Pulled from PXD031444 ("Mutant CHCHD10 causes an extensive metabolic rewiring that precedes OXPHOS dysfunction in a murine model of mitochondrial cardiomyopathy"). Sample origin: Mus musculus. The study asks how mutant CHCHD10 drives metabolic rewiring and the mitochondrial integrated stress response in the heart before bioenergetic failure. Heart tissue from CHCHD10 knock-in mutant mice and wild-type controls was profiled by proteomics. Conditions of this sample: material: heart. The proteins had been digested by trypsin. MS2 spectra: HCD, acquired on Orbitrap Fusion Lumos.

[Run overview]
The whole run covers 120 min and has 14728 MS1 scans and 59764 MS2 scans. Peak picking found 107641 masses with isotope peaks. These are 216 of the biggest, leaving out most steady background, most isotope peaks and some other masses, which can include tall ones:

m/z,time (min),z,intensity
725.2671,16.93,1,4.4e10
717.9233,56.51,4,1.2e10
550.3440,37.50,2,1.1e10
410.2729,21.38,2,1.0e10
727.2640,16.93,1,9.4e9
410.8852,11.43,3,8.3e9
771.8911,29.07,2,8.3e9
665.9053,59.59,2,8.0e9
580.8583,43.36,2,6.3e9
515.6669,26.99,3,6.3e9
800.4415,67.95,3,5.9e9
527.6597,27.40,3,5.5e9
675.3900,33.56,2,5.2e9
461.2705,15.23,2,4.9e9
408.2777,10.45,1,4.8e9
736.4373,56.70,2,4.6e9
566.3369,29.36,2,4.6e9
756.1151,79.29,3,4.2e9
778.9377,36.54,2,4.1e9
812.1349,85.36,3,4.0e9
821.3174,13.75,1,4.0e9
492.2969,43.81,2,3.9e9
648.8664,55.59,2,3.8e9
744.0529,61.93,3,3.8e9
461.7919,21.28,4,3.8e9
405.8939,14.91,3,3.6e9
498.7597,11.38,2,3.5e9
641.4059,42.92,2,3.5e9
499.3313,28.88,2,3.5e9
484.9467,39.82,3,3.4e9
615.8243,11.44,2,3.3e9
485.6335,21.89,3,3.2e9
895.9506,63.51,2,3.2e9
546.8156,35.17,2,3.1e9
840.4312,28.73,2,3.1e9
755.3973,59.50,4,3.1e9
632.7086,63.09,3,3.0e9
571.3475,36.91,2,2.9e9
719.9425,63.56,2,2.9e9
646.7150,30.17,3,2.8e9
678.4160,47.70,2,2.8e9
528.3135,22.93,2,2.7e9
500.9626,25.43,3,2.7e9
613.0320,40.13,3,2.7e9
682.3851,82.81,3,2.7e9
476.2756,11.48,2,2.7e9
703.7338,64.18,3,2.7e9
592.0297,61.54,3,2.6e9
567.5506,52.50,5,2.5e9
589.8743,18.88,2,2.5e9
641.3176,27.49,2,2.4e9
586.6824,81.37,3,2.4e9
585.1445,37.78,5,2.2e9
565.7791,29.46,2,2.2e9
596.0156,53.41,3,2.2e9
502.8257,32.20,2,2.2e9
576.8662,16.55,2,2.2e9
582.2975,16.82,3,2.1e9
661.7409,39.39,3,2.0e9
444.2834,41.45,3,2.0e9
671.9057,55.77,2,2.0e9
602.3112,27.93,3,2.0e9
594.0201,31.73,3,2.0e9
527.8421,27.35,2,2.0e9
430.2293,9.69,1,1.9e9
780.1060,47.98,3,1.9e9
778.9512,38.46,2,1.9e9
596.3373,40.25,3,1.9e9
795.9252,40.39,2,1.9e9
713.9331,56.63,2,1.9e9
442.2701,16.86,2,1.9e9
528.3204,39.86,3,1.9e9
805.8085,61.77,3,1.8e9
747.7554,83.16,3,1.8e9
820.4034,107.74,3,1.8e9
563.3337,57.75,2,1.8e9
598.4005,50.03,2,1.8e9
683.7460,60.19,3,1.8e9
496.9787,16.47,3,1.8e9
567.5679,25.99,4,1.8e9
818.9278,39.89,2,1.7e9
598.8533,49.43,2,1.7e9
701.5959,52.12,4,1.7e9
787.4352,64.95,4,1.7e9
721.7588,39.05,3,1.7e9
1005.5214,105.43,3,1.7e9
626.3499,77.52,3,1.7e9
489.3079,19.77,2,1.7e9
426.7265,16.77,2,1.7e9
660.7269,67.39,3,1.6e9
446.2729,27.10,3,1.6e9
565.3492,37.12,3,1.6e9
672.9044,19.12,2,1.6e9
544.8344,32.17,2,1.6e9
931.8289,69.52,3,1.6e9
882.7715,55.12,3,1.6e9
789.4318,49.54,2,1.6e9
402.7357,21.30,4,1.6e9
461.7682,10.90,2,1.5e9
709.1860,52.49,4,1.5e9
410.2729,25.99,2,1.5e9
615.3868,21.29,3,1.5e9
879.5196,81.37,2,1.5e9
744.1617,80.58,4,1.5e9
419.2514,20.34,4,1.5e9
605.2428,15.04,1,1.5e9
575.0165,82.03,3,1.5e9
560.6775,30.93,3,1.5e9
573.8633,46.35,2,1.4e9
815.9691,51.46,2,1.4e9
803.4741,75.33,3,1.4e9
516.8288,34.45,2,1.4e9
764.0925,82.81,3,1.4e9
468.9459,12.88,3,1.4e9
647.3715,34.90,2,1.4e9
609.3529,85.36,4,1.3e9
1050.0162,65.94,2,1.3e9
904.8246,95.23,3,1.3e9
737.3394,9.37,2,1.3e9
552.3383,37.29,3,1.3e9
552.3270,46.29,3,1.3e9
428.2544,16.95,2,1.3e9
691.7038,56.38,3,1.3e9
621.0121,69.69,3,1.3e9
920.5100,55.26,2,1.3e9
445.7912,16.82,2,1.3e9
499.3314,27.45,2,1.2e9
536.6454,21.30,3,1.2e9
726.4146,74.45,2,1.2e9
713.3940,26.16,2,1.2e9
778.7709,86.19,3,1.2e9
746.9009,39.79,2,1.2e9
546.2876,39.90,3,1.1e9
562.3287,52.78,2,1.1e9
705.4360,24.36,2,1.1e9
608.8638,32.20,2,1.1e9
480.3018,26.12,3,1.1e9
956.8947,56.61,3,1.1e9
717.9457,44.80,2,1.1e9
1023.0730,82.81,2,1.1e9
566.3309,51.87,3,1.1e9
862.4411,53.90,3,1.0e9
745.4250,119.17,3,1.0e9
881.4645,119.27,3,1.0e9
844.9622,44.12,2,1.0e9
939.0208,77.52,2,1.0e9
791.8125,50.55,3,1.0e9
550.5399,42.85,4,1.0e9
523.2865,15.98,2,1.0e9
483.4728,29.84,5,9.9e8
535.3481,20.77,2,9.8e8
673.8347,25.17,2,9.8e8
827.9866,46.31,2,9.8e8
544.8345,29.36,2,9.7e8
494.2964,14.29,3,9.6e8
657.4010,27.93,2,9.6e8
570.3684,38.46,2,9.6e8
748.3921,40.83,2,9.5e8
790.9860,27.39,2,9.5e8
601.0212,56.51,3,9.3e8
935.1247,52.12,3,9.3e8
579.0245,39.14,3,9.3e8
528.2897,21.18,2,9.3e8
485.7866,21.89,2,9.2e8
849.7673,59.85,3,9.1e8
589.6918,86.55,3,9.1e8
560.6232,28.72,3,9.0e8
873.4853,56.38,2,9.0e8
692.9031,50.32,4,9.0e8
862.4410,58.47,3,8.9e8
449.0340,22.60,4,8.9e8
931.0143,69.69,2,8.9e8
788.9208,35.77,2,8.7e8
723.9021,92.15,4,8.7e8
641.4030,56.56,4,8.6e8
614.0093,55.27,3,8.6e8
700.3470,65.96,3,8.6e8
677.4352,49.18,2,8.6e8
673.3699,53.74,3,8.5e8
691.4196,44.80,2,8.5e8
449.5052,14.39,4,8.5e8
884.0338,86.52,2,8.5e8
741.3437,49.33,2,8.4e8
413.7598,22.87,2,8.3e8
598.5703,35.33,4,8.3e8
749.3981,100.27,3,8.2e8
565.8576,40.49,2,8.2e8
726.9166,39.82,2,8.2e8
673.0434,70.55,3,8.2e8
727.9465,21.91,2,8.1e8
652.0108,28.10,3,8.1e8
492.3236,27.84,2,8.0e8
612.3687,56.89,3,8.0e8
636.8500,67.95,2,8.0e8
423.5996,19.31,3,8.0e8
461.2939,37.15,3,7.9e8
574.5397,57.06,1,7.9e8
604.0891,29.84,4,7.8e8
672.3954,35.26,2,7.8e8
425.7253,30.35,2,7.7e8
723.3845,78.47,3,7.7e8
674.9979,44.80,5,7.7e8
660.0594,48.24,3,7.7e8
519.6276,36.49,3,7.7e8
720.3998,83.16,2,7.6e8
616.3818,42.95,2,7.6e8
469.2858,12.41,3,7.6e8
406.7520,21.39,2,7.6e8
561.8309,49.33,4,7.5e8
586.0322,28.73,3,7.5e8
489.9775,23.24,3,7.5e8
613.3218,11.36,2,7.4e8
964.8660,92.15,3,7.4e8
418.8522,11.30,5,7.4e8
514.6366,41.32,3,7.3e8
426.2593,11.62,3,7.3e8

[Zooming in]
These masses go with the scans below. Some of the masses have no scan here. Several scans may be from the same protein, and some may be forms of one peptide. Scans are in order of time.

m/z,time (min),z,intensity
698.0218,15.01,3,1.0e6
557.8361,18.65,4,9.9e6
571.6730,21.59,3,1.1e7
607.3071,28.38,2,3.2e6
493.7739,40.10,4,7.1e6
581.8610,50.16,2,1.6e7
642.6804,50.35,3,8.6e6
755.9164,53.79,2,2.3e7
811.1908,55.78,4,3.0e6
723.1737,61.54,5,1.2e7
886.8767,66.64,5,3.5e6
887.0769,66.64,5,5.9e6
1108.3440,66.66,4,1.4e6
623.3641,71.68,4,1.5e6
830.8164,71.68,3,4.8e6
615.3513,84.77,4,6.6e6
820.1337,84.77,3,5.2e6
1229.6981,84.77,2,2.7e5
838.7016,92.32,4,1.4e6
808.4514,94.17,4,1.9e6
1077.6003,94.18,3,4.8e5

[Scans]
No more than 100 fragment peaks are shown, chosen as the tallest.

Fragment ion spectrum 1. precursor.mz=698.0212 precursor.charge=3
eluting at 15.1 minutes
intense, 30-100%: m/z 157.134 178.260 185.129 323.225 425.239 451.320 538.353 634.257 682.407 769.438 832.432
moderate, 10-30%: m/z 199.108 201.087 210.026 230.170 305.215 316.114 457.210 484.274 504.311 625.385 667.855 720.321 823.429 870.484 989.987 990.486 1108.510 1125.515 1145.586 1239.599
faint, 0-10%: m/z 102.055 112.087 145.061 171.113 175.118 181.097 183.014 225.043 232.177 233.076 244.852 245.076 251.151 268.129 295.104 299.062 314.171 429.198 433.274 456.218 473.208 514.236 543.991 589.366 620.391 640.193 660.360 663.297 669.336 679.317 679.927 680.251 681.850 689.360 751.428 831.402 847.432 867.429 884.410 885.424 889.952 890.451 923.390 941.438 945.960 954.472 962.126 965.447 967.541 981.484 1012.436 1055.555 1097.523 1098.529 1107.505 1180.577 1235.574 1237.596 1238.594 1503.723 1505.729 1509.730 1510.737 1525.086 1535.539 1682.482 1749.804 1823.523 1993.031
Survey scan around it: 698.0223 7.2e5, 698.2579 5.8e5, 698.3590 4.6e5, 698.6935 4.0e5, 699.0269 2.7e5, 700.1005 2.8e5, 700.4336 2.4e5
Hits:
#1 IAEDPSRDGPSPTSGSSK[+304.2071] (prob. 0.99)
Explained peaks:
b2+ 185.129
y14++ 832.432
y4+ 682.407
a2+ 157.134
y5+ 769.438
y2+ 538.353
y1+ 451.320
y3+ 625.385
cleaved tag 305.215
b11+ 1125.515
y17++ M+1 990.486
y6+ 870.484
y14-H2O++ 823.429
y7++ 484.274
y17++ 989.987
b11-H2O+ M+1 1108.510
int(AED) 316.114
y16++ 954.472
a11+ M+1 1098.529
b11-H2O+ 1107.505
y15++ M+1 890.451
a11+ 1097.523
b9+ 941.438
b4+ 429.198
int(DPSR) 456.218
b8+ 884.410
y15++ 889.952
y5-H2O+ 751.428
imm R-NH3 112.087
b3+ 314.171
y7+ 967.541
y16-NH3++ 945.960
imm E 102.055

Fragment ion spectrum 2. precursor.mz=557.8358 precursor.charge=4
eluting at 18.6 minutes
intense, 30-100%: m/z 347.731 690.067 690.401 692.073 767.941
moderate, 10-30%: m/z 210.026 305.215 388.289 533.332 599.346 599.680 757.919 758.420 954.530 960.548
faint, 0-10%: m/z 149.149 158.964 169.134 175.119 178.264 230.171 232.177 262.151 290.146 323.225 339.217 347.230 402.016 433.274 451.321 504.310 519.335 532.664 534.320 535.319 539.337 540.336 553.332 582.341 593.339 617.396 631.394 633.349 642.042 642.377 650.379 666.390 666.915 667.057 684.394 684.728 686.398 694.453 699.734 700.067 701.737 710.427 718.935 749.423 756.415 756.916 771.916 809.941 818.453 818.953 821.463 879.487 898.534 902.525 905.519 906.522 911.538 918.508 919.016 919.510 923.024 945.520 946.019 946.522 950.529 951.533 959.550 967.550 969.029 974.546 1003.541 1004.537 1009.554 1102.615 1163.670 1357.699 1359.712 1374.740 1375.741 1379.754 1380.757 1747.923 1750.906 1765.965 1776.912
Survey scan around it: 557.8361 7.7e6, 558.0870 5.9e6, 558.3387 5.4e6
Hits:
#1 [+304.2071]-QAEK[+304.2071]PVASDSRK[+304.2071] (prob. 0.99)
Explained peaks:
y3++ 347.731
b9++ 767.941
b4++ 533.332
cleaved tag 305.215
y1+ 451.321
b1+ 433.274
y8+ 1163.670
y8++ 582.341
b6++ 631.394
b3+ 633.349
b2+ 504.310
y3+ 694.453
y11++ 898.534
b11+++ 593.339
b7++ 666.915
y9+++ 532.664
y5-NH3+ 879.487
y6-NH3+ 950.529
y6+ 967.550
y3-NH3++ 339.217
p-H2O++++ 553.332
b8++ 710.427

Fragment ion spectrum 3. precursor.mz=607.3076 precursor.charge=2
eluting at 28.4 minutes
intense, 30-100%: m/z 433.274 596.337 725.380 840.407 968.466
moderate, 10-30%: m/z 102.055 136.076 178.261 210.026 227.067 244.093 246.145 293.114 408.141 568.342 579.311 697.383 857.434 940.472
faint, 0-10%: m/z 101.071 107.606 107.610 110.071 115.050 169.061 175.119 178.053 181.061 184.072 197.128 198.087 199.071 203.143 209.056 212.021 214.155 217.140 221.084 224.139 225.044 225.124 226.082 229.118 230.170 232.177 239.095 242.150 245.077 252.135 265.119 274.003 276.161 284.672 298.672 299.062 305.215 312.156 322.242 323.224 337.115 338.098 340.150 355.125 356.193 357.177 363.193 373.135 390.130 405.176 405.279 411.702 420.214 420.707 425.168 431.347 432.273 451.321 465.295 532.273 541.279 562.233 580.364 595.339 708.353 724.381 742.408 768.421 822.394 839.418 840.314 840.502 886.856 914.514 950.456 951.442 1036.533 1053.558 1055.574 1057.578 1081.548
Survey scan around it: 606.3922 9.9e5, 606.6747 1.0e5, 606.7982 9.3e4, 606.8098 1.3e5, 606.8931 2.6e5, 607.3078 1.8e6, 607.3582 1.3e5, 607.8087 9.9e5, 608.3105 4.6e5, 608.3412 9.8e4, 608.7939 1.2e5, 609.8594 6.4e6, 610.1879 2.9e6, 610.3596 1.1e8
Hits:
#1 [+304.2071]-QYEDQLN (prob. 0.99)
Explained peaks:
b1+ 433.274
b4+ 840.407
b5+ 968.466
b3+ 725.380
b2+ 596.337
imm Y 136.076
a5+ 940.472
int(DQ) 244.093
y2+ 246.145
int(ED-H2O) 227.067
int(YE) 293.114
imm E 102.055
a2+ 568.342
int(YED) 408.141
a3+ 697.383
b2-NH3+ 579.311
y2-NH3+ 229.118
int(ED) 245.077
a1+ 405.279
cleaved tag 305.215
imm Q 101.071
int(EDQ-H2O) 355.125
b4-H2O+ 822.394
int(YED-H2O) 390.130
a6+ 1053.558
b3-NH3+ 708.353
y3-NH3+ 357.177
b6+ 1081.548
b5-NH3+ 951.442
b5-H2O+ 950.456
int(QL-CO) 214.155
int(YE-CO) 265.119
y1-H2O+ 115.050
y3-H2O+ 356.193
int(QL) 242.150
int(EDQ) 373.135

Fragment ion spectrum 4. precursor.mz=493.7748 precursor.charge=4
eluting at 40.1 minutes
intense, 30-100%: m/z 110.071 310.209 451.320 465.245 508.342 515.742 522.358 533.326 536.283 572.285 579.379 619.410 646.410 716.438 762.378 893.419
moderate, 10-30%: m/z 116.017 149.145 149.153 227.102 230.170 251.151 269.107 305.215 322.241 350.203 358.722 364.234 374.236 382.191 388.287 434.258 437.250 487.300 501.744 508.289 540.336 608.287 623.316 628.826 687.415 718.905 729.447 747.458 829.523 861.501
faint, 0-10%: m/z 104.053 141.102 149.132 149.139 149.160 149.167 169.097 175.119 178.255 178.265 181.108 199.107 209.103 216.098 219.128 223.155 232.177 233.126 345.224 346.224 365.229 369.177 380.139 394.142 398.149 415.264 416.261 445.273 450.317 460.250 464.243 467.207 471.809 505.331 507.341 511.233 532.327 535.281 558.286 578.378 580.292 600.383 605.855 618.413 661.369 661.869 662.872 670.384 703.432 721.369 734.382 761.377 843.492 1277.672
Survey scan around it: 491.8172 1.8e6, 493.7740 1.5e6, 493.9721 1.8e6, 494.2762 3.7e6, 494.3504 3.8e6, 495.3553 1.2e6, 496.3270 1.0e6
Hits:
#1 [+304.2071]-C[+57.0215]APEMHLIHAGK[+304.2071] (prob. 0.99)
Explained peaks:
imm H 110.071
y2+ 508.342
b1+ 465.245
b2+ 536.283
y1+ 451.320
y3+ 579.379
b6++ 515.742
y4+ 716.438
b4+ 762.378
b5+ 893.419
b7++ 572.285
y4++ 358.722
cleaved tag 305.215
int(HL) 251.151
int(MHL) 382.191
y5+ 829.523
int(MH) 269.107
int(PEMHL) 608.287
a1+ 437.250
a2+ 508.289
int(PE) 227.102
int(HLI) 364.234
b8++ 628.826
y7++ 540.336
y10++ 718.905
imm M 104.053
y8++ 605.855
y9-NH3++ 661.869
int(PEMHLI) 721.369
int(AP-CO) 141.102
y9-H2O++ 661.369
int(HL-CO) 223.155
int(EMH) 398.149
y6++ 471.809
a4+ 734.382
int(PE-CO) 199.107
int(HA) 209.103
int(AP) 169.097
y5++ 415.264
y9++ 670.384
int(EMH-H2O) 380.139
int(EMHL) 511.233
int(HA-CO) 181.108

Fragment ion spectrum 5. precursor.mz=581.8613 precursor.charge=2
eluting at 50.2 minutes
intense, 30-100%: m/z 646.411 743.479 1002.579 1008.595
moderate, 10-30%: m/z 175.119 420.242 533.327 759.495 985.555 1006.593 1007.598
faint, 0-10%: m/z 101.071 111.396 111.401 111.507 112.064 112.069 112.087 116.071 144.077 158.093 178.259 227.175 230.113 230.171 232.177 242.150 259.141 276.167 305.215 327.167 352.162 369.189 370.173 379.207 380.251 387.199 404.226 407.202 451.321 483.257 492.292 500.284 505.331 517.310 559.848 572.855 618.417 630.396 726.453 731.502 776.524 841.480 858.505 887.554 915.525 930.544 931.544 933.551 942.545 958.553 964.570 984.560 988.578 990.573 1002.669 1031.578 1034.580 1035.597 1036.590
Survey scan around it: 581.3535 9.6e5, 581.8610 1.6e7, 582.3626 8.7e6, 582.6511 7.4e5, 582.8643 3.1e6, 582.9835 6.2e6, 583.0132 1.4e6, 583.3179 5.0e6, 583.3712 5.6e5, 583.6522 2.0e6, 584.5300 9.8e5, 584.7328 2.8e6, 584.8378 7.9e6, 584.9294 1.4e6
Hits:
#1 [+304.2071]-DLLLQTR (prob. 0.99)
Explained peaks:
y6+ 743.479
b3+ 646.411
y1+ 175.119
b4+ 759.495
b1+ 420.242
b2+ 533.327
b5+ 887.554
y2-NH3+ 259.141
y1-NH3+ 158.093
p-H2O++ 572.855
y4+ 517.310
y2+ 276.167
y3+ 404.226
y5+ 630.396
y3-NH3+ 387.199
y4-NH3+ 500.284
a3+ 618.417
imm Q 101.071
cleaved tag 305.215
imm R-NH3 112.087
a4+ 731.502
a2+ 505.331
y6-NH3+ 726.453

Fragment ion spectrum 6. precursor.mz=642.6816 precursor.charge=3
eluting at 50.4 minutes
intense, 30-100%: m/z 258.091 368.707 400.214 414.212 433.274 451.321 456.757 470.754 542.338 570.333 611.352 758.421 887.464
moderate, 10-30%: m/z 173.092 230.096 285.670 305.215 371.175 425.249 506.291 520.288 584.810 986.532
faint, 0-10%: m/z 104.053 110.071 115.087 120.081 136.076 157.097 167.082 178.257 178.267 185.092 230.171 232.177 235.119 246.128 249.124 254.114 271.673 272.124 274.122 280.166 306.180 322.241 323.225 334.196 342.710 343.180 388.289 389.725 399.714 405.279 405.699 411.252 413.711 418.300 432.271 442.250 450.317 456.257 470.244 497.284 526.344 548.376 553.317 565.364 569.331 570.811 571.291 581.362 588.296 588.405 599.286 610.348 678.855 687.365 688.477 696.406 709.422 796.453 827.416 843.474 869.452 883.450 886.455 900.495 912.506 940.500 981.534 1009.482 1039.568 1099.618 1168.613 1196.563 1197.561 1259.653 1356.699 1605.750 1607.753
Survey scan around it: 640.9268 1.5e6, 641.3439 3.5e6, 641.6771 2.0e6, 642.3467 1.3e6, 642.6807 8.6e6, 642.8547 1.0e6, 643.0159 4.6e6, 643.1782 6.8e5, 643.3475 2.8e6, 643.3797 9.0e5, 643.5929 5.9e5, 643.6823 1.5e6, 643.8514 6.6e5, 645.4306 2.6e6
Hits:
#1 [+304.2071]-QHPC[+57.0215]LVEFC[+57.0215]K[+304.2071] (prob. 0.99)
Explained peaks:
b2+ 570.333
b4++ 414.212
b1+ 433.274
y3+ 758.421
y4+ 887.464
y2+ 611.352
y1+ 451.321
b5++ 470.754
a2+ 542.338
int(PC[+57.0215]) 258.091
int(PC[+57.0215]L) 371.175
y5+ 986.532
b6++ 520.288
b2++ 285.670
int(PC[+57.0215]-CO) 230.096
b7++ 584.810
cleaved tag 305.215
y4-H2O+ 869.452
imm H 110.071
y6+ 1099.618
int(PC[+57.0215]LV) 470.244
y2++ 306.180
a1+ 405.279
int(PC[+57.0215]LVE) 599.286
b5+ 940.500
b3++ 334.196
imm F 120.081
b6+ 1039.568
y8+ 1356.699
b4-NH3++ 405.699
int(C[+57.0215]L-CO) 246.128
a5+ 912.506
b7+ 1168.613
y8++ 678.855
y7+ 1259.653
b4+ 827.416
int(HP) 235.119
int(C[+57.0215]L) 274.122

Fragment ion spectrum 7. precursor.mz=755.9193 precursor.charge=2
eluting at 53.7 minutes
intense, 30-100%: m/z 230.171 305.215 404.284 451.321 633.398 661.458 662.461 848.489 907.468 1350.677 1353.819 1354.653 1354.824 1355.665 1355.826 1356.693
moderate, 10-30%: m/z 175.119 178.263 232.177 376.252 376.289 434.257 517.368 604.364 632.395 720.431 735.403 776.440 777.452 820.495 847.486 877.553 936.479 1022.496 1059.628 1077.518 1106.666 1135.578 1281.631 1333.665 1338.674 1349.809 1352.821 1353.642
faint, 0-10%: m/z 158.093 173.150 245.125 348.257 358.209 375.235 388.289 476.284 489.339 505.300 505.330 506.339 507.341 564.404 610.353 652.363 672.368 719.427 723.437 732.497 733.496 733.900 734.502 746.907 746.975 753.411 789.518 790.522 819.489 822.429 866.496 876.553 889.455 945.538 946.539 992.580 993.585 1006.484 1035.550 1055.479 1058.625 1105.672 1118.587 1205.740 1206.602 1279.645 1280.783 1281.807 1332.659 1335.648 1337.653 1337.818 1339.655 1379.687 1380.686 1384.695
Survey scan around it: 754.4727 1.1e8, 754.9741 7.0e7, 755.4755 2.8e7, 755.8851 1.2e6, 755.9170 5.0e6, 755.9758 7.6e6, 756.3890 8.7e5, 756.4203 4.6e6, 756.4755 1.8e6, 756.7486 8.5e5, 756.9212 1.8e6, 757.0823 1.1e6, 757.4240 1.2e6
Hits:
#1 [+304.2071]-AIDMSNVTLSR (prob. 0.99)
Explained peaks:
y8+ 907.468
cleaved tag 305.215
b3+ 604.364
y1+ 175.119
b6+ 936.479
b1+ 376.252
y10+ 1135.578
b4+ 735.403
y9+ 1022.496
b7+ 1035.550
p-H2O++ 746.907
b5+ 822.429
a1+ 348.257
b2+ 489.339
y4+ 476.284
y2-NH3+ 245.125
y8-H2O+ 889.455
y3-NH3+ 358.209
b8-H2O+ 1118.587
y1-NH3+ 158.093
y3+ 375.235
y6-NH3+ 672.368
Likely interfering peptide: [+304.2071]-VLDSGAPIK[+304.2071] (2+, m/z 754.47): y1+ 451.321, b2+ 517.368, y2+ 564.404, b3+ 632.395, y3+ 661.458, b4+ 719.427, y4+ 732.497, y5+ 789.518, b6+ 847.486, y6+ 876.553

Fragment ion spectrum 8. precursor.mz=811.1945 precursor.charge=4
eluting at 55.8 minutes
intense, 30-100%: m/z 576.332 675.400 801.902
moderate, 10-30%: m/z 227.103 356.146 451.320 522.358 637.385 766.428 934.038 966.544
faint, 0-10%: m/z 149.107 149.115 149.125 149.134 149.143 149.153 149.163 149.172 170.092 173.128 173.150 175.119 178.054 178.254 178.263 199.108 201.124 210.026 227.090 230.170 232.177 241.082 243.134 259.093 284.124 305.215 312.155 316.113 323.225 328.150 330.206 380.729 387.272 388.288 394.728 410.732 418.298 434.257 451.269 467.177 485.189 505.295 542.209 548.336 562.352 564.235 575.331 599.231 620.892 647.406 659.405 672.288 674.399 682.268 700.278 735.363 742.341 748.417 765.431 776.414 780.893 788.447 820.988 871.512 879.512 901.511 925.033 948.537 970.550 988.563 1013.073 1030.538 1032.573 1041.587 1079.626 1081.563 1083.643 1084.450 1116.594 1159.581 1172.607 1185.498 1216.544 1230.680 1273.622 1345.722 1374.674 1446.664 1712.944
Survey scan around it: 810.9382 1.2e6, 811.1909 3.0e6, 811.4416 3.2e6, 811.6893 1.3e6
Hits:
#1 [+304.2071]-EAAVPEEEGGTPEK[+304.2071]EISIEDAK[+304.2071] at M+1 (prob. 0.99)
Explained peaks:
b4+ 675.400
b3+ 576.332
y11++ 934.038
y1+ 451.320
y2+ 522.358
int(PEE) 356.146
y3+ 637.385
int(PE) 227.103
y4+ 766.428
y6+ 966.544
a4+ 647.406
int(PEK[+304.2071]E) 788.447
b2+ 505.295
int(PEEE) 485.189
cleaved tag 305.215
int(TP) 199.108
b1+ 434.257
y14++ 1041.587
b7+ 1030.538
y5+ 879.512
y4-H2O+ 748.417
int(PEK[+304.2071]) 659.405
int(PEEEG) 542.209
int(IS-CO) 173.128
int(PEK[+304.2071]EIS) 988.563
a3+ 548.336
b11+ 1374.674
int(EE) 259.093
int(PEEEGG) 599.231
b15++ 1081.563
y7+ 1079.626
int(EE-H2O) 241.082
int(EK[+304.2071]) 562.352
y11-H2O++ 925.033
int(TPE) 328.150
y13++ 1013.073
b8+ 1159.581
int(IS) 201.124
b17-H2O++ 1172.607
y9++ 820.988
int(EI) 243.134
b10+ 1273.622
y6-H2O+ 948.537
y14-H2O++ 1032.573
int(EEG) 316.113

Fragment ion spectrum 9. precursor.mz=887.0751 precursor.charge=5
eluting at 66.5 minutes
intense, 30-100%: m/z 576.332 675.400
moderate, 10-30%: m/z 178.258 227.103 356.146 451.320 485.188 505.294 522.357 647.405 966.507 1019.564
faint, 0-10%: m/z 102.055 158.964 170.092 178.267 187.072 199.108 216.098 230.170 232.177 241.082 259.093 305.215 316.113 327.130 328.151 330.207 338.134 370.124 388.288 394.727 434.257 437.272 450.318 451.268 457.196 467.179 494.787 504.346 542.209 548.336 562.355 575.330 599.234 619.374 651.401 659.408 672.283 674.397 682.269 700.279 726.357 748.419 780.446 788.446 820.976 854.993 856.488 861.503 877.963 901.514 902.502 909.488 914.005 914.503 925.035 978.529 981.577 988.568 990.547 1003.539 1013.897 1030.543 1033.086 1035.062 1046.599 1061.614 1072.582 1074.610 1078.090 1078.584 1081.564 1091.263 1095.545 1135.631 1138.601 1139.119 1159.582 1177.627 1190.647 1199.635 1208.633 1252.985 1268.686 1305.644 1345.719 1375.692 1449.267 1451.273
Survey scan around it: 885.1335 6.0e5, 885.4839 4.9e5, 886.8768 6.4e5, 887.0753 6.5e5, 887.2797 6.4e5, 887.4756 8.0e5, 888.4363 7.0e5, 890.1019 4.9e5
Hits:
#1 [+304.2071]-EAAVPEEEGGTPEK[+304.2071]EISIEDAK[+304.2071]LEGEEEAK[+304.2071] at M+1 (prob. 0.99)
Explained peaks:
b4+ 675.400
b3+ 576.332
y1+ 451.320
int(PE) 227.103
int(PEE) 356.146
y2+ 522.357
b2+ 505.294
y6+ 966.507
y19+++ 1019.564
int(PEEE) 485.188
a4+ 647.405
cleaved tag 305.215
b1+ 434.257
int(PEK[+304.2071]E) 788.446
y3+ 651.401
int(TP) 199.108
y10++ 856.488
y12++ 978.529
y7+ 1095.545
y14++ 1078.584
y4+ 780.446
int(EE) 259.093
y8+ 1208.633
y11++ M+1 914.503
b7+ 1030.543
b15++ 1081.564
y13++ 1035.062
a3+ 548.336
int(EE-H2O) 241.082
y22+++ 1091.263
y11++ 914.005
int(PEEEG) 542.209
int(EDAK[+304.2071]) 748.419
int(PEK[+304.2071]) 659.408
y9++ 820.976
int(PEK[+304.2071]EIS) 988.568
int(EK[+304.2071]) 562.355
y16-H2O++ 1190.647
int(EEG) 316.113
int(PEEEGG) 599.234
int(DAK[+304.2071]) 619.374
int(TPE) 328.151
int(PEE-H2O) 338.134
int(EG) 187.072
imm E 102.055
y2-H2O+ 504.346
int(GGT) 216.098
y5+ 909.488
b8+ 1159.582

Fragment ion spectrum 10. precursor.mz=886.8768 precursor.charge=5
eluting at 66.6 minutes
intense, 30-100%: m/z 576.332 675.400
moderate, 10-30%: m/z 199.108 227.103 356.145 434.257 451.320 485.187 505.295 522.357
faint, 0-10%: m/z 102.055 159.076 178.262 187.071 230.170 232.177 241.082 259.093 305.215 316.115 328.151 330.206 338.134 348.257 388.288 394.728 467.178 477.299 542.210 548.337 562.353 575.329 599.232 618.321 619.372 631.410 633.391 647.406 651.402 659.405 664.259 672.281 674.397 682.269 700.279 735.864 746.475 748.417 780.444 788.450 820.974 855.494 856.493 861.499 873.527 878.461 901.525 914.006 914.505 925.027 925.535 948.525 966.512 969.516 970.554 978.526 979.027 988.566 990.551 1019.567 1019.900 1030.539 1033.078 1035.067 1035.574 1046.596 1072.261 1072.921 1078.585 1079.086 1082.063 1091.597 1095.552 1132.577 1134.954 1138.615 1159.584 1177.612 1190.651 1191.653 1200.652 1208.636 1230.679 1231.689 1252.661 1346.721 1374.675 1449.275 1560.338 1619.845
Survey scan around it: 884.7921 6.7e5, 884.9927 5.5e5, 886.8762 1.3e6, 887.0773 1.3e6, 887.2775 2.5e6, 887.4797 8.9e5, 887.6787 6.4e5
Hits:
#1 [+304.2071]-EAAVPEEEGGTPEK[+304.2071]EISIEDAK[+304.2071]LEGEEEAK[+304.2071] (prob. 0.99)
Explained peaks:
b4+ 675.400
b3+ 576.332
int(PEE) 356.145
int(PE) 227.103
y2+ 522.357
y1+ 451.320
b2+ 505.295
int(PEEE) 485.187
b1+ 434.257
int(TP) 199.108
a4+ 647.406
y14++ M+1 1079.086
y6+ 966.512
cleaved tag 305.215
int(PEK[+304.2071]E) 788.450
y3+ 651.402
y19+++ M+1 1019.900
y10++ 856.493
y12++ M+1 979.027
y4+ 780.444
y13++ M+1 1035.574
a3+ 548.337
b7+ 1030.539
y7+ 1095.552
y8+ 1208.636
y11++ M+1 914.505
y12++ 978.526
y9++ 820.974
y14++ 1078.585
int(PEK[+304.2071]) 659.405
y11++ 914.006
b8+ 1159.584
y19+++ 1019.567
int(EE) 259.093
int(PEEEG) 542.210
int(EK[+304.2071]) 562.353
int(PEEEGG) 599.232
int(TPE) 328.151
int(EE-H2O) 241.082
int(EDAK[+304.2071]) 748.417
imm E 102.055
int(DAK[+304.2071]) 619.372
y21+++ 1072.261
b11+ 1374.675
int(PEK[+304.2071]EIS) 988.566
y13++ 1035.067
int(EG) 187.071
a2+ 477.299
int(GT) 159.076
y26+++ 1252.661
y3-H2O+ 633.391
y12-H2O++ 969.516
int(PEE-H2O) 338.134
y16-H2O++ 1190.651
int(EEG) 316.115
int(AK[+304.2071]LE) 746.475

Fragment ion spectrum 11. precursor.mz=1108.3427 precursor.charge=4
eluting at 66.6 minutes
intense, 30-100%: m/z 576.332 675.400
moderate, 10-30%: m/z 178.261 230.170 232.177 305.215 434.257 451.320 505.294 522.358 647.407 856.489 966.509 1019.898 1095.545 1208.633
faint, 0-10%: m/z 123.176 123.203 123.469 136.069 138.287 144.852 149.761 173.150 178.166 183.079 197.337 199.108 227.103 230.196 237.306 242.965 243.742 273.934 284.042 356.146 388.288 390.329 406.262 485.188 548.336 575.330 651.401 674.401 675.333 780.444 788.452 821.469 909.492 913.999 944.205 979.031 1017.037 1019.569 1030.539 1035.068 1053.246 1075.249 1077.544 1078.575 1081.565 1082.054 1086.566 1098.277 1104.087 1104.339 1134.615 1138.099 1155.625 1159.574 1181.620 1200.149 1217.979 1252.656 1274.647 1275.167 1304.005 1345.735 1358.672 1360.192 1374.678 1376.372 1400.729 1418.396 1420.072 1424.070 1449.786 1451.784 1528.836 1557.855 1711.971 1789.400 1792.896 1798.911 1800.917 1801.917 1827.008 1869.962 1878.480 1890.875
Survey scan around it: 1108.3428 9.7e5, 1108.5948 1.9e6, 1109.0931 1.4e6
Same neutral mass as scan 10, in a different charge state and at about the same time. Recurring here: scan 10's y7+, y8+, y10++, y11++, y13++, y14++, y19+++ and y26+++.
Hits:
#1 [+304.2071]-EAAVPEEEGGTPEK[+304.2071]EISIEDAK[+304.2071]LEGEEEAK[+304.2071] (prob. 0.99)
Explained peaks:
b4+ 675.400
b3+ 576.332
b1+ 434.257
y19+++ M+1 1019.898
y6+ 966.509
y1+ 451.320
cleaved tag 305.215
b2+ 505.294
y10++ 856.489
y2+ 522.358
y7+ 1095.545
a4+ 647.407
y8+ 1208.633
p-NH3++++ 1104.087
b15++ 1081.565
y26+++ 1252.656
y19+++ 1019.569
p-NH3++++ M+1 1104.339
y14++ 1078.575
b11+ 1374.678
y3+ 651.401
b7+ 1030.539
b16++ 1138.099
y4+ 780.444
b14++ 1017.037
b8+ 1159.574
int(PEE) 356.146
y5+ 909.492
a3+ 548.336
b24+++ 1155.625
int(PE) 227.103
y19++ 1528.836
y10+ 1711.971
y11++ 913.999
b20++ 1360.192
y13++ 1035.068
int(PEEE) 485.188
y7-H2O+ 1077.544
b17++ 1181.620
y26++ 1878.480
a1+ 406.262
y11+ 1827.008
y17+++ 944.205
y26-NH3++ 1869.962
y20+++ 1053.246
int(PEK[+304.2071]E) 788.452
int(TP) 199.108

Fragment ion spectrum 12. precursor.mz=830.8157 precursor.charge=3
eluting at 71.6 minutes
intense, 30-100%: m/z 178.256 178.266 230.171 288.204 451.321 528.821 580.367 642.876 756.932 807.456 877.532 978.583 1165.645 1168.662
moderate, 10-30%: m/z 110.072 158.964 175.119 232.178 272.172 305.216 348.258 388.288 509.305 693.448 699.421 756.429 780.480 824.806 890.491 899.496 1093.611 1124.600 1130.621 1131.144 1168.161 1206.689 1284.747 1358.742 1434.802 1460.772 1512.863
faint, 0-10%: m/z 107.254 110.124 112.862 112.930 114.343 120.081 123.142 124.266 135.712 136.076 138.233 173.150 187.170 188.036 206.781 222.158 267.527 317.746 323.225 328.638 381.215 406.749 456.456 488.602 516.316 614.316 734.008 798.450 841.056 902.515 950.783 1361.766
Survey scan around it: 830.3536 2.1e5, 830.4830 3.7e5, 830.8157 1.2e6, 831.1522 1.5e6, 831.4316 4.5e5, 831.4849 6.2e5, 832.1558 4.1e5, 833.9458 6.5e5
Hits:
#1 [+304.2071]-GFK[+304.2071]DLDLDTPSIEK[+304.2071] (prob. 0.99)
Explained peaks:
y5+ 877.532
b6++ 642.876
y1+ 451.321
b8++ 756.932
y2+ 580.367
b4++ 528.821
y6+ 978.583
b9++ 807.456
y4+ 780.480
y3+ 693.448
cleaved tag 305.216
y8+ 1206.689
b6+ 1284.747
b8+ 1512.863
p-H2O+++ 824.806
b7++ 699.421
y10+ 1434.802
y7+ 1093.611
b2+ 509.305
b11++ 899.496
b11-H2O++ 890.491
b9-H2O++ 798.450
imm F 120.081

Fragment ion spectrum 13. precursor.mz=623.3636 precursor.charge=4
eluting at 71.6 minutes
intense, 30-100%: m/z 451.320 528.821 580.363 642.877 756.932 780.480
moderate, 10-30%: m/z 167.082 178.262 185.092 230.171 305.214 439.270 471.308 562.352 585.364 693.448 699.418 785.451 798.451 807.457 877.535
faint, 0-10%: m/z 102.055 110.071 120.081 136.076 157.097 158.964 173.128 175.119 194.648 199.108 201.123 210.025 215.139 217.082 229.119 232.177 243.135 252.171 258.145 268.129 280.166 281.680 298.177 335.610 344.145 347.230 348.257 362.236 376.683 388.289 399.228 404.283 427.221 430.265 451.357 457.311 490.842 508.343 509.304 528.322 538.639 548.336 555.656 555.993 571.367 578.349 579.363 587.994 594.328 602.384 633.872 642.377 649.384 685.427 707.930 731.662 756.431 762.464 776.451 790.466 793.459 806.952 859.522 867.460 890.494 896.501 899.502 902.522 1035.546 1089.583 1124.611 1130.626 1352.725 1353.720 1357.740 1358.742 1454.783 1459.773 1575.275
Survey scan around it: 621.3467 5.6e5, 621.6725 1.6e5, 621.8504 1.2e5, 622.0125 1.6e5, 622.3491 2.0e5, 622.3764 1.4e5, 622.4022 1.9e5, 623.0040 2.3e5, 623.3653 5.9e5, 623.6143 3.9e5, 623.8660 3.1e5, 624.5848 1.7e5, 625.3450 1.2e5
The same neutral mass as scan 12, at another charge and at about the same time. Recurring here: scan 12's b8++, b9++, b11++, y1+, y2+, y3+, y4+ and y5+.
Hits:
#1 [+304.2071]-GFK[+304.2071]DLDLDTPSIEK[+304.2071] (prob. 0.99)
Explained peaks:
b8++ 756.932
b6++ 642.877
y2+ 580.363
y1+ 451.320
b4++ 528.821
y4+ 780.480
b9++ 807.457
y5++ 439.270
y3+ 693.448
b3++ 471.308
b7++ 699.418
b9-H2O++ 798.451
int(PS) 185.092
y5+ 877.535
b5++ 585.364
y2-H2O+ 562.352
cleaved tag 305.214
int(PS-H2O) 167.082
b11-H2O++ 890.494
int(PS-CO) 157.097
int(DL) 229.119
int(SI) 201.123
y2-H2O++ 281.680
int(DLD) 344.145
y4-H2O+ 762.464
int(PSI-H2O) 280.166
imm F 120.081
b1+ 362.236
int(SI-CO) 173.128
b11++ 899.502
b6-H2O++ 633.872
b2+ 509.304
int(DT) 217.082
int(IE-CO) 215.139
int(K[+304.2071]DLD) 776.451
int(LDTP) 427.221
int(K[+304.2071]D) 548.336
y5-H2O+ 859.522
y5-H2O++ 430.265
int(PSI) 298.177
int(IE) 243.135
int(TP) 199.108
imm E 102.055
y3++ 347.230

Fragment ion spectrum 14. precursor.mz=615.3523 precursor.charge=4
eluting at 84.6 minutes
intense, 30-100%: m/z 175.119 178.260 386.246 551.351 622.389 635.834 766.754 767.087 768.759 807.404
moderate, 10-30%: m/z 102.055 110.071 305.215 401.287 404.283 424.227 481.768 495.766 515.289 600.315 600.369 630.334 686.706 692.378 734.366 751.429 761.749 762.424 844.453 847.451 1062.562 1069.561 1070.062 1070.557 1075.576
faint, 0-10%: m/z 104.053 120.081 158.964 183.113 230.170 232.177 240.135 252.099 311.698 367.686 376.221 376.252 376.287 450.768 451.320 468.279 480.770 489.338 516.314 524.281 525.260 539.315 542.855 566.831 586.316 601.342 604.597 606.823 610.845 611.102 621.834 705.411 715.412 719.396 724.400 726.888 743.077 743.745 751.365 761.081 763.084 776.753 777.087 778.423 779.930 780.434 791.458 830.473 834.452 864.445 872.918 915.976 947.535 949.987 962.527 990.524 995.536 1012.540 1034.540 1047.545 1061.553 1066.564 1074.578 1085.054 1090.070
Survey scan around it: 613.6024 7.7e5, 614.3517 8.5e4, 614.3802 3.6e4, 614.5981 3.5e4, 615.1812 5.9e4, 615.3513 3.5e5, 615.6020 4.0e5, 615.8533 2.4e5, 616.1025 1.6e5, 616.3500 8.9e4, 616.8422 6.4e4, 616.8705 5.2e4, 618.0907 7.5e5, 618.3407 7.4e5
Hits:
#1 [+304.2071]-FSLK[+304.2071]DTEEEVRDIIR (prob. 0.99)
Explained peaks:
y6++ 386.246
y1+ 175.119
y10++ 630.334
y3+ 401.287
y8++ 515.289
b5++ 600.369
imm E 102.055
b12+++ 686.706
cleaved tag 305.215
b9++ 844.453
b7++ 715.412
y7++ 450.768
b4++ 542.855
imm F 120.081
b8++ M+1 780.434
b2+ 539.315
b13+++ 724.400
b8++ 779.930
p-H2O++++ 610.845
y13++++ 480.770
y8-NH3+ 1012.540
y4+ 516.314
y14-NH3++ 995.536

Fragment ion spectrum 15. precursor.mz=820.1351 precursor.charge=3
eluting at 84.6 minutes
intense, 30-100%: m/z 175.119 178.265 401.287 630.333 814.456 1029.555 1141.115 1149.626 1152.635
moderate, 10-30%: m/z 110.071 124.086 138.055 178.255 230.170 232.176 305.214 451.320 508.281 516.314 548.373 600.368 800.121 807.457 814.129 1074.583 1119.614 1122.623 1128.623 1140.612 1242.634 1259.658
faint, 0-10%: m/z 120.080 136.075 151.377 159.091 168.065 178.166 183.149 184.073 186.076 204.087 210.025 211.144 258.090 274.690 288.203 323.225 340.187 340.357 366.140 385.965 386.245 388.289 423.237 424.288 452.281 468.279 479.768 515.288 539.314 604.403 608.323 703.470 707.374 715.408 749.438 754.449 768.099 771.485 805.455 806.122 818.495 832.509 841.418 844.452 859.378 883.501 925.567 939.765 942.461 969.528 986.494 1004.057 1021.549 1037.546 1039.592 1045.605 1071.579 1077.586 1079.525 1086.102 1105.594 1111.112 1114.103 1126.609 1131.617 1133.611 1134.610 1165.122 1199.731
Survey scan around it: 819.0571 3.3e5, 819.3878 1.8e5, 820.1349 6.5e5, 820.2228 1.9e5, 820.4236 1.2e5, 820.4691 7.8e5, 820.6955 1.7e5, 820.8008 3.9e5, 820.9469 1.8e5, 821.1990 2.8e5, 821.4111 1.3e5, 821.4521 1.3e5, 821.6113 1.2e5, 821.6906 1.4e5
Same neutral mass as scan 14, in a different charge state and at about the same time. Shared peaks include scan 14's b7++, b9++, y1+, y3+, y4+, y6++, y8++ and y10++.
Hits:
#1 [+304.2071]-FSLK[+304.2071]DTEEEVRDIIR (prob. 0.99)
Explained peaks:
y1+ 175.119
p-NH3+++ 814.456
y10++ 630.333
y3+ 401.287
cleaved tag 305.214
y10+ 1259.658
y4+ 516.314
b5++ 600.368
p-H2O+++ 814.129
y10-NH3+ 1242.634
y6+ 771.485
b5+ 1199.731
y6++ 386.245
y2+ 288.203
y14++ 1004.057
b1+ 452.281
b2+ 539.314
y8++ 515.288
imm F 120.080
b13-NH3++ 1077.586
b9++ 844.452
b7++ 715.408
y7-NH3+ 883.501
a1+ 424.288
b13++ 1086.102

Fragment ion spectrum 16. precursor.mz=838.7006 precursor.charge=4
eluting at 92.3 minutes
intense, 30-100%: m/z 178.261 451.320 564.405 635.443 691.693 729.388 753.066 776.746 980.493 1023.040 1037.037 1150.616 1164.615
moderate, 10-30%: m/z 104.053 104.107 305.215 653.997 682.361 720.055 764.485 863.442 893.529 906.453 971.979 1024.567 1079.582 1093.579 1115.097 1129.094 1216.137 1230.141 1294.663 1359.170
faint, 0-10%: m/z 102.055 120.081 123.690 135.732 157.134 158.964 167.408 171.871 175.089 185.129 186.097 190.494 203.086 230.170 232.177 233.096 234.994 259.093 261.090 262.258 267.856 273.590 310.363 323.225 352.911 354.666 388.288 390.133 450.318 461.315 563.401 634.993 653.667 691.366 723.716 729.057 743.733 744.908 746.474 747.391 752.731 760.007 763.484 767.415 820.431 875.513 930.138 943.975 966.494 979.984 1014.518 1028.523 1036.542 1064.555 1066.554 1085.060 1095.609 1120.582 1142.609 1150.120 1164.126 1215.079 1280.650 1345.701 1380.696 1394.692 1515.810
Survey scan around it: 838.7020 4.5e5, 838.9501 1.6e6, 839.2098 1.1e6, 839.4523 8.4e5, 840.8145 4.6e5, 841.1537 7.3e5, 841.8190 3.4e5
Hits:
#1 [+304.2071]-RPEC[+57.0215]FGPALRGEGGNGLLAAMEEAIK[+304.2071] (prob. 0.99)
Explained peaks:
b18+++ 729.388
y1+ 451.320
b19+++ 753.066
b20+++ 776.746
b17++ 1037.037
b17+++ 691.693
y2+ 564.405
b20++ 1164.615
y3+ 635.443
b16++ 980.493
b19++ 1129.094
b18++ 1093.579
y5+ 893.529
y4+ 764.485
b16+++ 653.997
b23+++ 906.453
b22+++ 863.442
b21++ 1230.141
b22++ 1294.663
b16-NH3++ 971.979
b23++ 1359.170
y6+ 1024.567
imm M 104.053
cleaved tag 305.215
b17-NH3++ 1028.523
int(ME) 261.090
y5-H2O+ 875.513
b18-NH3++ 1085.060
b24+++ 930.138
int(EE) 259.093
y20-NH3++ 1142.609
int(MEE) 390.133
y7+ 1095.609
y4-H2O+ 746.474
b10++ 744.908
int(AL) 185.129
b21+++ 820.431
b1+ 461.315
b15+++ 634.993
b19-NH3++ 1120.582
b24++ 1394.692
imm F 120.081
int(ME-CO) 233.096
int(AM) 203.086
imm E 102.055
int(AL-CO) 157.134
int(AM-CO) 175.089

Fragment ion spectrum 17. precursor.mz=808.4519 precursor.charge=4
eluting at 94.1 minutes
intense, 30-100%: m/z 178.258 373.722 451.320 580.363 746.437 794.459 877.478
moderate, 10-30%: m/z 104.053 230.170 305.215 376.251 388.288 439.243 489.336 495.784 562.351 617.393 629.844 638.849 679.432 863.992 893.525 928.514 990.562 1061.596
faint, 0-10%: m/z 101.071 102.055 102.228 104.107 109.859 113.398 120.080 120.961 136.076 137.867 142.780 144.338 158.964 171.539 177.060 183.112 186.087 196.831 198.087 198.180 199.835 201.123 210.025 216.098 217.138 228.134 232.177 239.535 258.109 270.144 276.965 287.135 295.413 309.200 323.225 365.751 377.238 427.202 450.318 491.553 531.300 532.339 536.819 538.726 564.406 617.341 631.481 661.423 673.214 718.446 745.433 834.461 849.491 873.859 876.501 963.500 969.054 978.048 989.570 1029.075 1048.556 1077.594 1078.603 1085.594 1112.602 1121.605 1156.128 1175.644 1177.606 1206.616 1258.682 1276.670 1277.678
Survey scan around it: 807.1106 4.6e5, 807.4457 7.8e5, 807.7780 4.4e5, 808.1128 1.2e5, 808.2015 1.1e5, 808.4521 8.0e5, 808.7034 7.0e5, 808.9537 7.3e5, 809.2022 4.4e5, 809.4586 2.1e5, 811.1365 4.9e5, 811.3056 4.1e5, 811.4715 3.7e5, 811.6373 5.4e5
Hits:
#1 [+304.2071]-ALQEMLANTVEK[+304.2071]SEGQVDVEK[+304.2071] (prob. 0.99)
Explained peaks:
b4+ 746.437
b5+ 877.478
y2+ 580.363
y1+ 451.320
y4+ 794.459
b3+ 617.393
b6+ 990.562
imm M 104.053
y3+ 679.432
b7+ 1061.596
y11++ 928.514
y2-H2O+ 562.351
b2+ 489.336
cleaved tag 305.215
b1+ 376.251
y10++ 863.992
y5+ 893.525
y7+ 1078.603
y14++ 1085.594
int(NT) 216.098
y12++ 978.048
int(AN) 186.087
b8+ 1175.644
int(TV-H2O) 183.112
y15-NH3++ 1112.602
p+++ 1077.594
b12++ 969.054
y5-NH3+ 876.501
b9-H2O+ 1258.682
int(ANT) 287.135
int(QE) 258.109
y3-H2O+ 661.423
a4+ 718.446
int(TV) 201.123
imm E 102.055
imm Q 101.071
int(QV) 228.134
int(NT-H2O) 198.087

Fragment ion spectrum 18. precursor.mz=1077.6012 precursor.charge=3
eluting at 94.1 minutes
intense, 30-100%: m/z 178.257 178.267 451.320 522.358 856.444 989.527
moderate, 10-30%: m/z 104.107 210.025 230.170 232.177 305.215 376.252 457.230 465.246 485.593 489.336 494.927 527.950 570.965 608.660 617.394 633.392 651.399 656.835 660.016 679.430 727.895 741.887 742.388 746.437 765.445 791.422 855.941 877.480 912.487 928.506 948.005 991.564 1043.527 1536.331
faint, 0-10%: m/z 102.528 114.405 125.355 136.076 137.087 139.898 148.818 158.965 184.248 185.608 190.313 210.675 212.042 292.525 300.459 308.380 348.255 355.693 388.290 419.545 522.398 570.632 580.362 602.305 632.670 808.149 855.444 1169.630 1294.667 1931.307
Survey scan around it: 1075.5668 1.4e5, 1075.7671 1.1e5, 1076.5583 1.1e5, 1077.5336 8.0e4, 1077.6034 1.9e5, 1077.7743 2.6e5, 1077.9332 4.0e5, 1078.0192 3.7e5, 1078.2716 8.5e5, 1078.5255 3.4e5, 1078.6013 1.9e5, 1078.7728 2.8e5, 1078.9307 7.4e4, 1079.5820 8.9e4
Same neutral mass as scan 17, in a different charge state and at about the same time. Recurring here: scan 17's b1+, b2+, b3+, b4+, b5+, y1+, y2+ and y3+.
Hits:
#1 [+304.2071]-ALQEMLANTVEK[+304.2071]SEGQVDVEK[+304.2071] (prob. 0.99)
Explained peaks:
y1+ 451.320
b1+ 376.252
cleaved tag 305.215
y3+ 679.430
b4+ 746.437
b5+ 877.480
b2+ 489.336
b3+ 617.394
y2+ 580.362
b16++ 1169.630
a1+ 348.255

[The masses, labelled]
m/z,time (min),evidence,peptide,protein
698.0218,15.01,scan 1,IAEDPSRDGPSPTSGSSK[+304.2071],Ryr2
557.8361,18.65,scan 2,[+304.2071]-QAEK[+304.2071]PVASDSRK[+304.2071],Ryr2
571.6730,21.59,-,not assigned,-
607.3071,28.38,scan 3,[+304.2071]-QYEDQLN,Ryr2
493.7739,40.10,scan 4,[+304.2071]-C[+57.0215]APEMHLIHAGK[+304.2071],Ryr2
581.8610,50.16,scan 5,[+304.2071]-DLLLQTR,Ryr2
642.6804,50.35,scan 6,[+304.2071]-QHPC[+57.0215]LVEFC[+57.0215]K[+304.2071],Ryr2
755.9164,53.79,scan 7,[+304.2071]-AIDMSNVTLSR,Ryr2
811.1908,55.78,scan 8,[+304.2071]-EAAVPEEEGGTPEK[+304.2071]EISIEDAK[+304.2071] at M+1,Ryr2
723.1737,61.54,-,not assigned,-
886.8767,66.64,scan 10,[+304.2071]-EAAVPEEEGGTPEK[+304.2071]EISIEDAK[+304.2071]LEGEEEAK[+304.2071],Ryr2
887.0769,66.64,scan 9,[+304.2071]-EAAVPEEEGGTPEK[+304.2071]EISIEDAK[+304.2071]LEGEEEAK[+304.2071] at M+1,Ryr2
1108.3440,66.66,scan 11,[+304.2071]-EAAVPEEEGGTPEK[+304.2071]EISIEDAK[+304.2071]LEGEEEAK[+304.2071],Ryr2
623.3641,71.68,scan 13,[+304.2071]-GFK[+304.2071]DLDLDTPSIEK[+304.2071],Ryr2
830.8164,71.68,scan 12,[+304.2071]-GFK[+304.2071]DLDLDTPSIEK[+304.2071],Ryr2
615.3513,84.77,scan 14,[+304.2071]-FSLK[+304.2071]DTEEEVRDIIR,Ryr2
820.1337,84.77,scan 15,[+304.2071]-FSLK[+304.2071]DTEEEVRDIIR,Ryr2
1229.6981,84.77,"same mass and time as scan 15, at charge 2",[+304.2071]-FSLK[+304.2071]DTEEEVRDIIR,Ryr2
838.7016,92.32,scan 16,[+304.2071]-RPEC[+57.0215]FGPALRGEGGNGLLAAMEEAIK[+304.2071],Ryr2
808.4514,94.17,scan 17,[+304.2071]-ALQEMLANTVEK[+304.2071]SEGQVDVEK[+304.2071],Ryr2
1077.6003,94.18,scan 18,[+304.2071]-ALQEMLANTVEK[+304.2071]SEGQVDVEK[+304.2071],Ryr2

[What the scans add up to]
- Scans 1, 2, 3, 4, 5, 6, 7, 8, 9, 10, 11, 12, 13, 14, 15, 16, 17 and 18: 13 peptides of Ryanodine receptor 2 (Ryr2, E9Q401). These scans cover residues 77-97, 641-647, 914-923, 1854-1883, 2042-2053, 2326-2369, 2401-2412, 2824-2834, 2905-2918, 3495-3509 and 4960-4966 of its 4966 residues.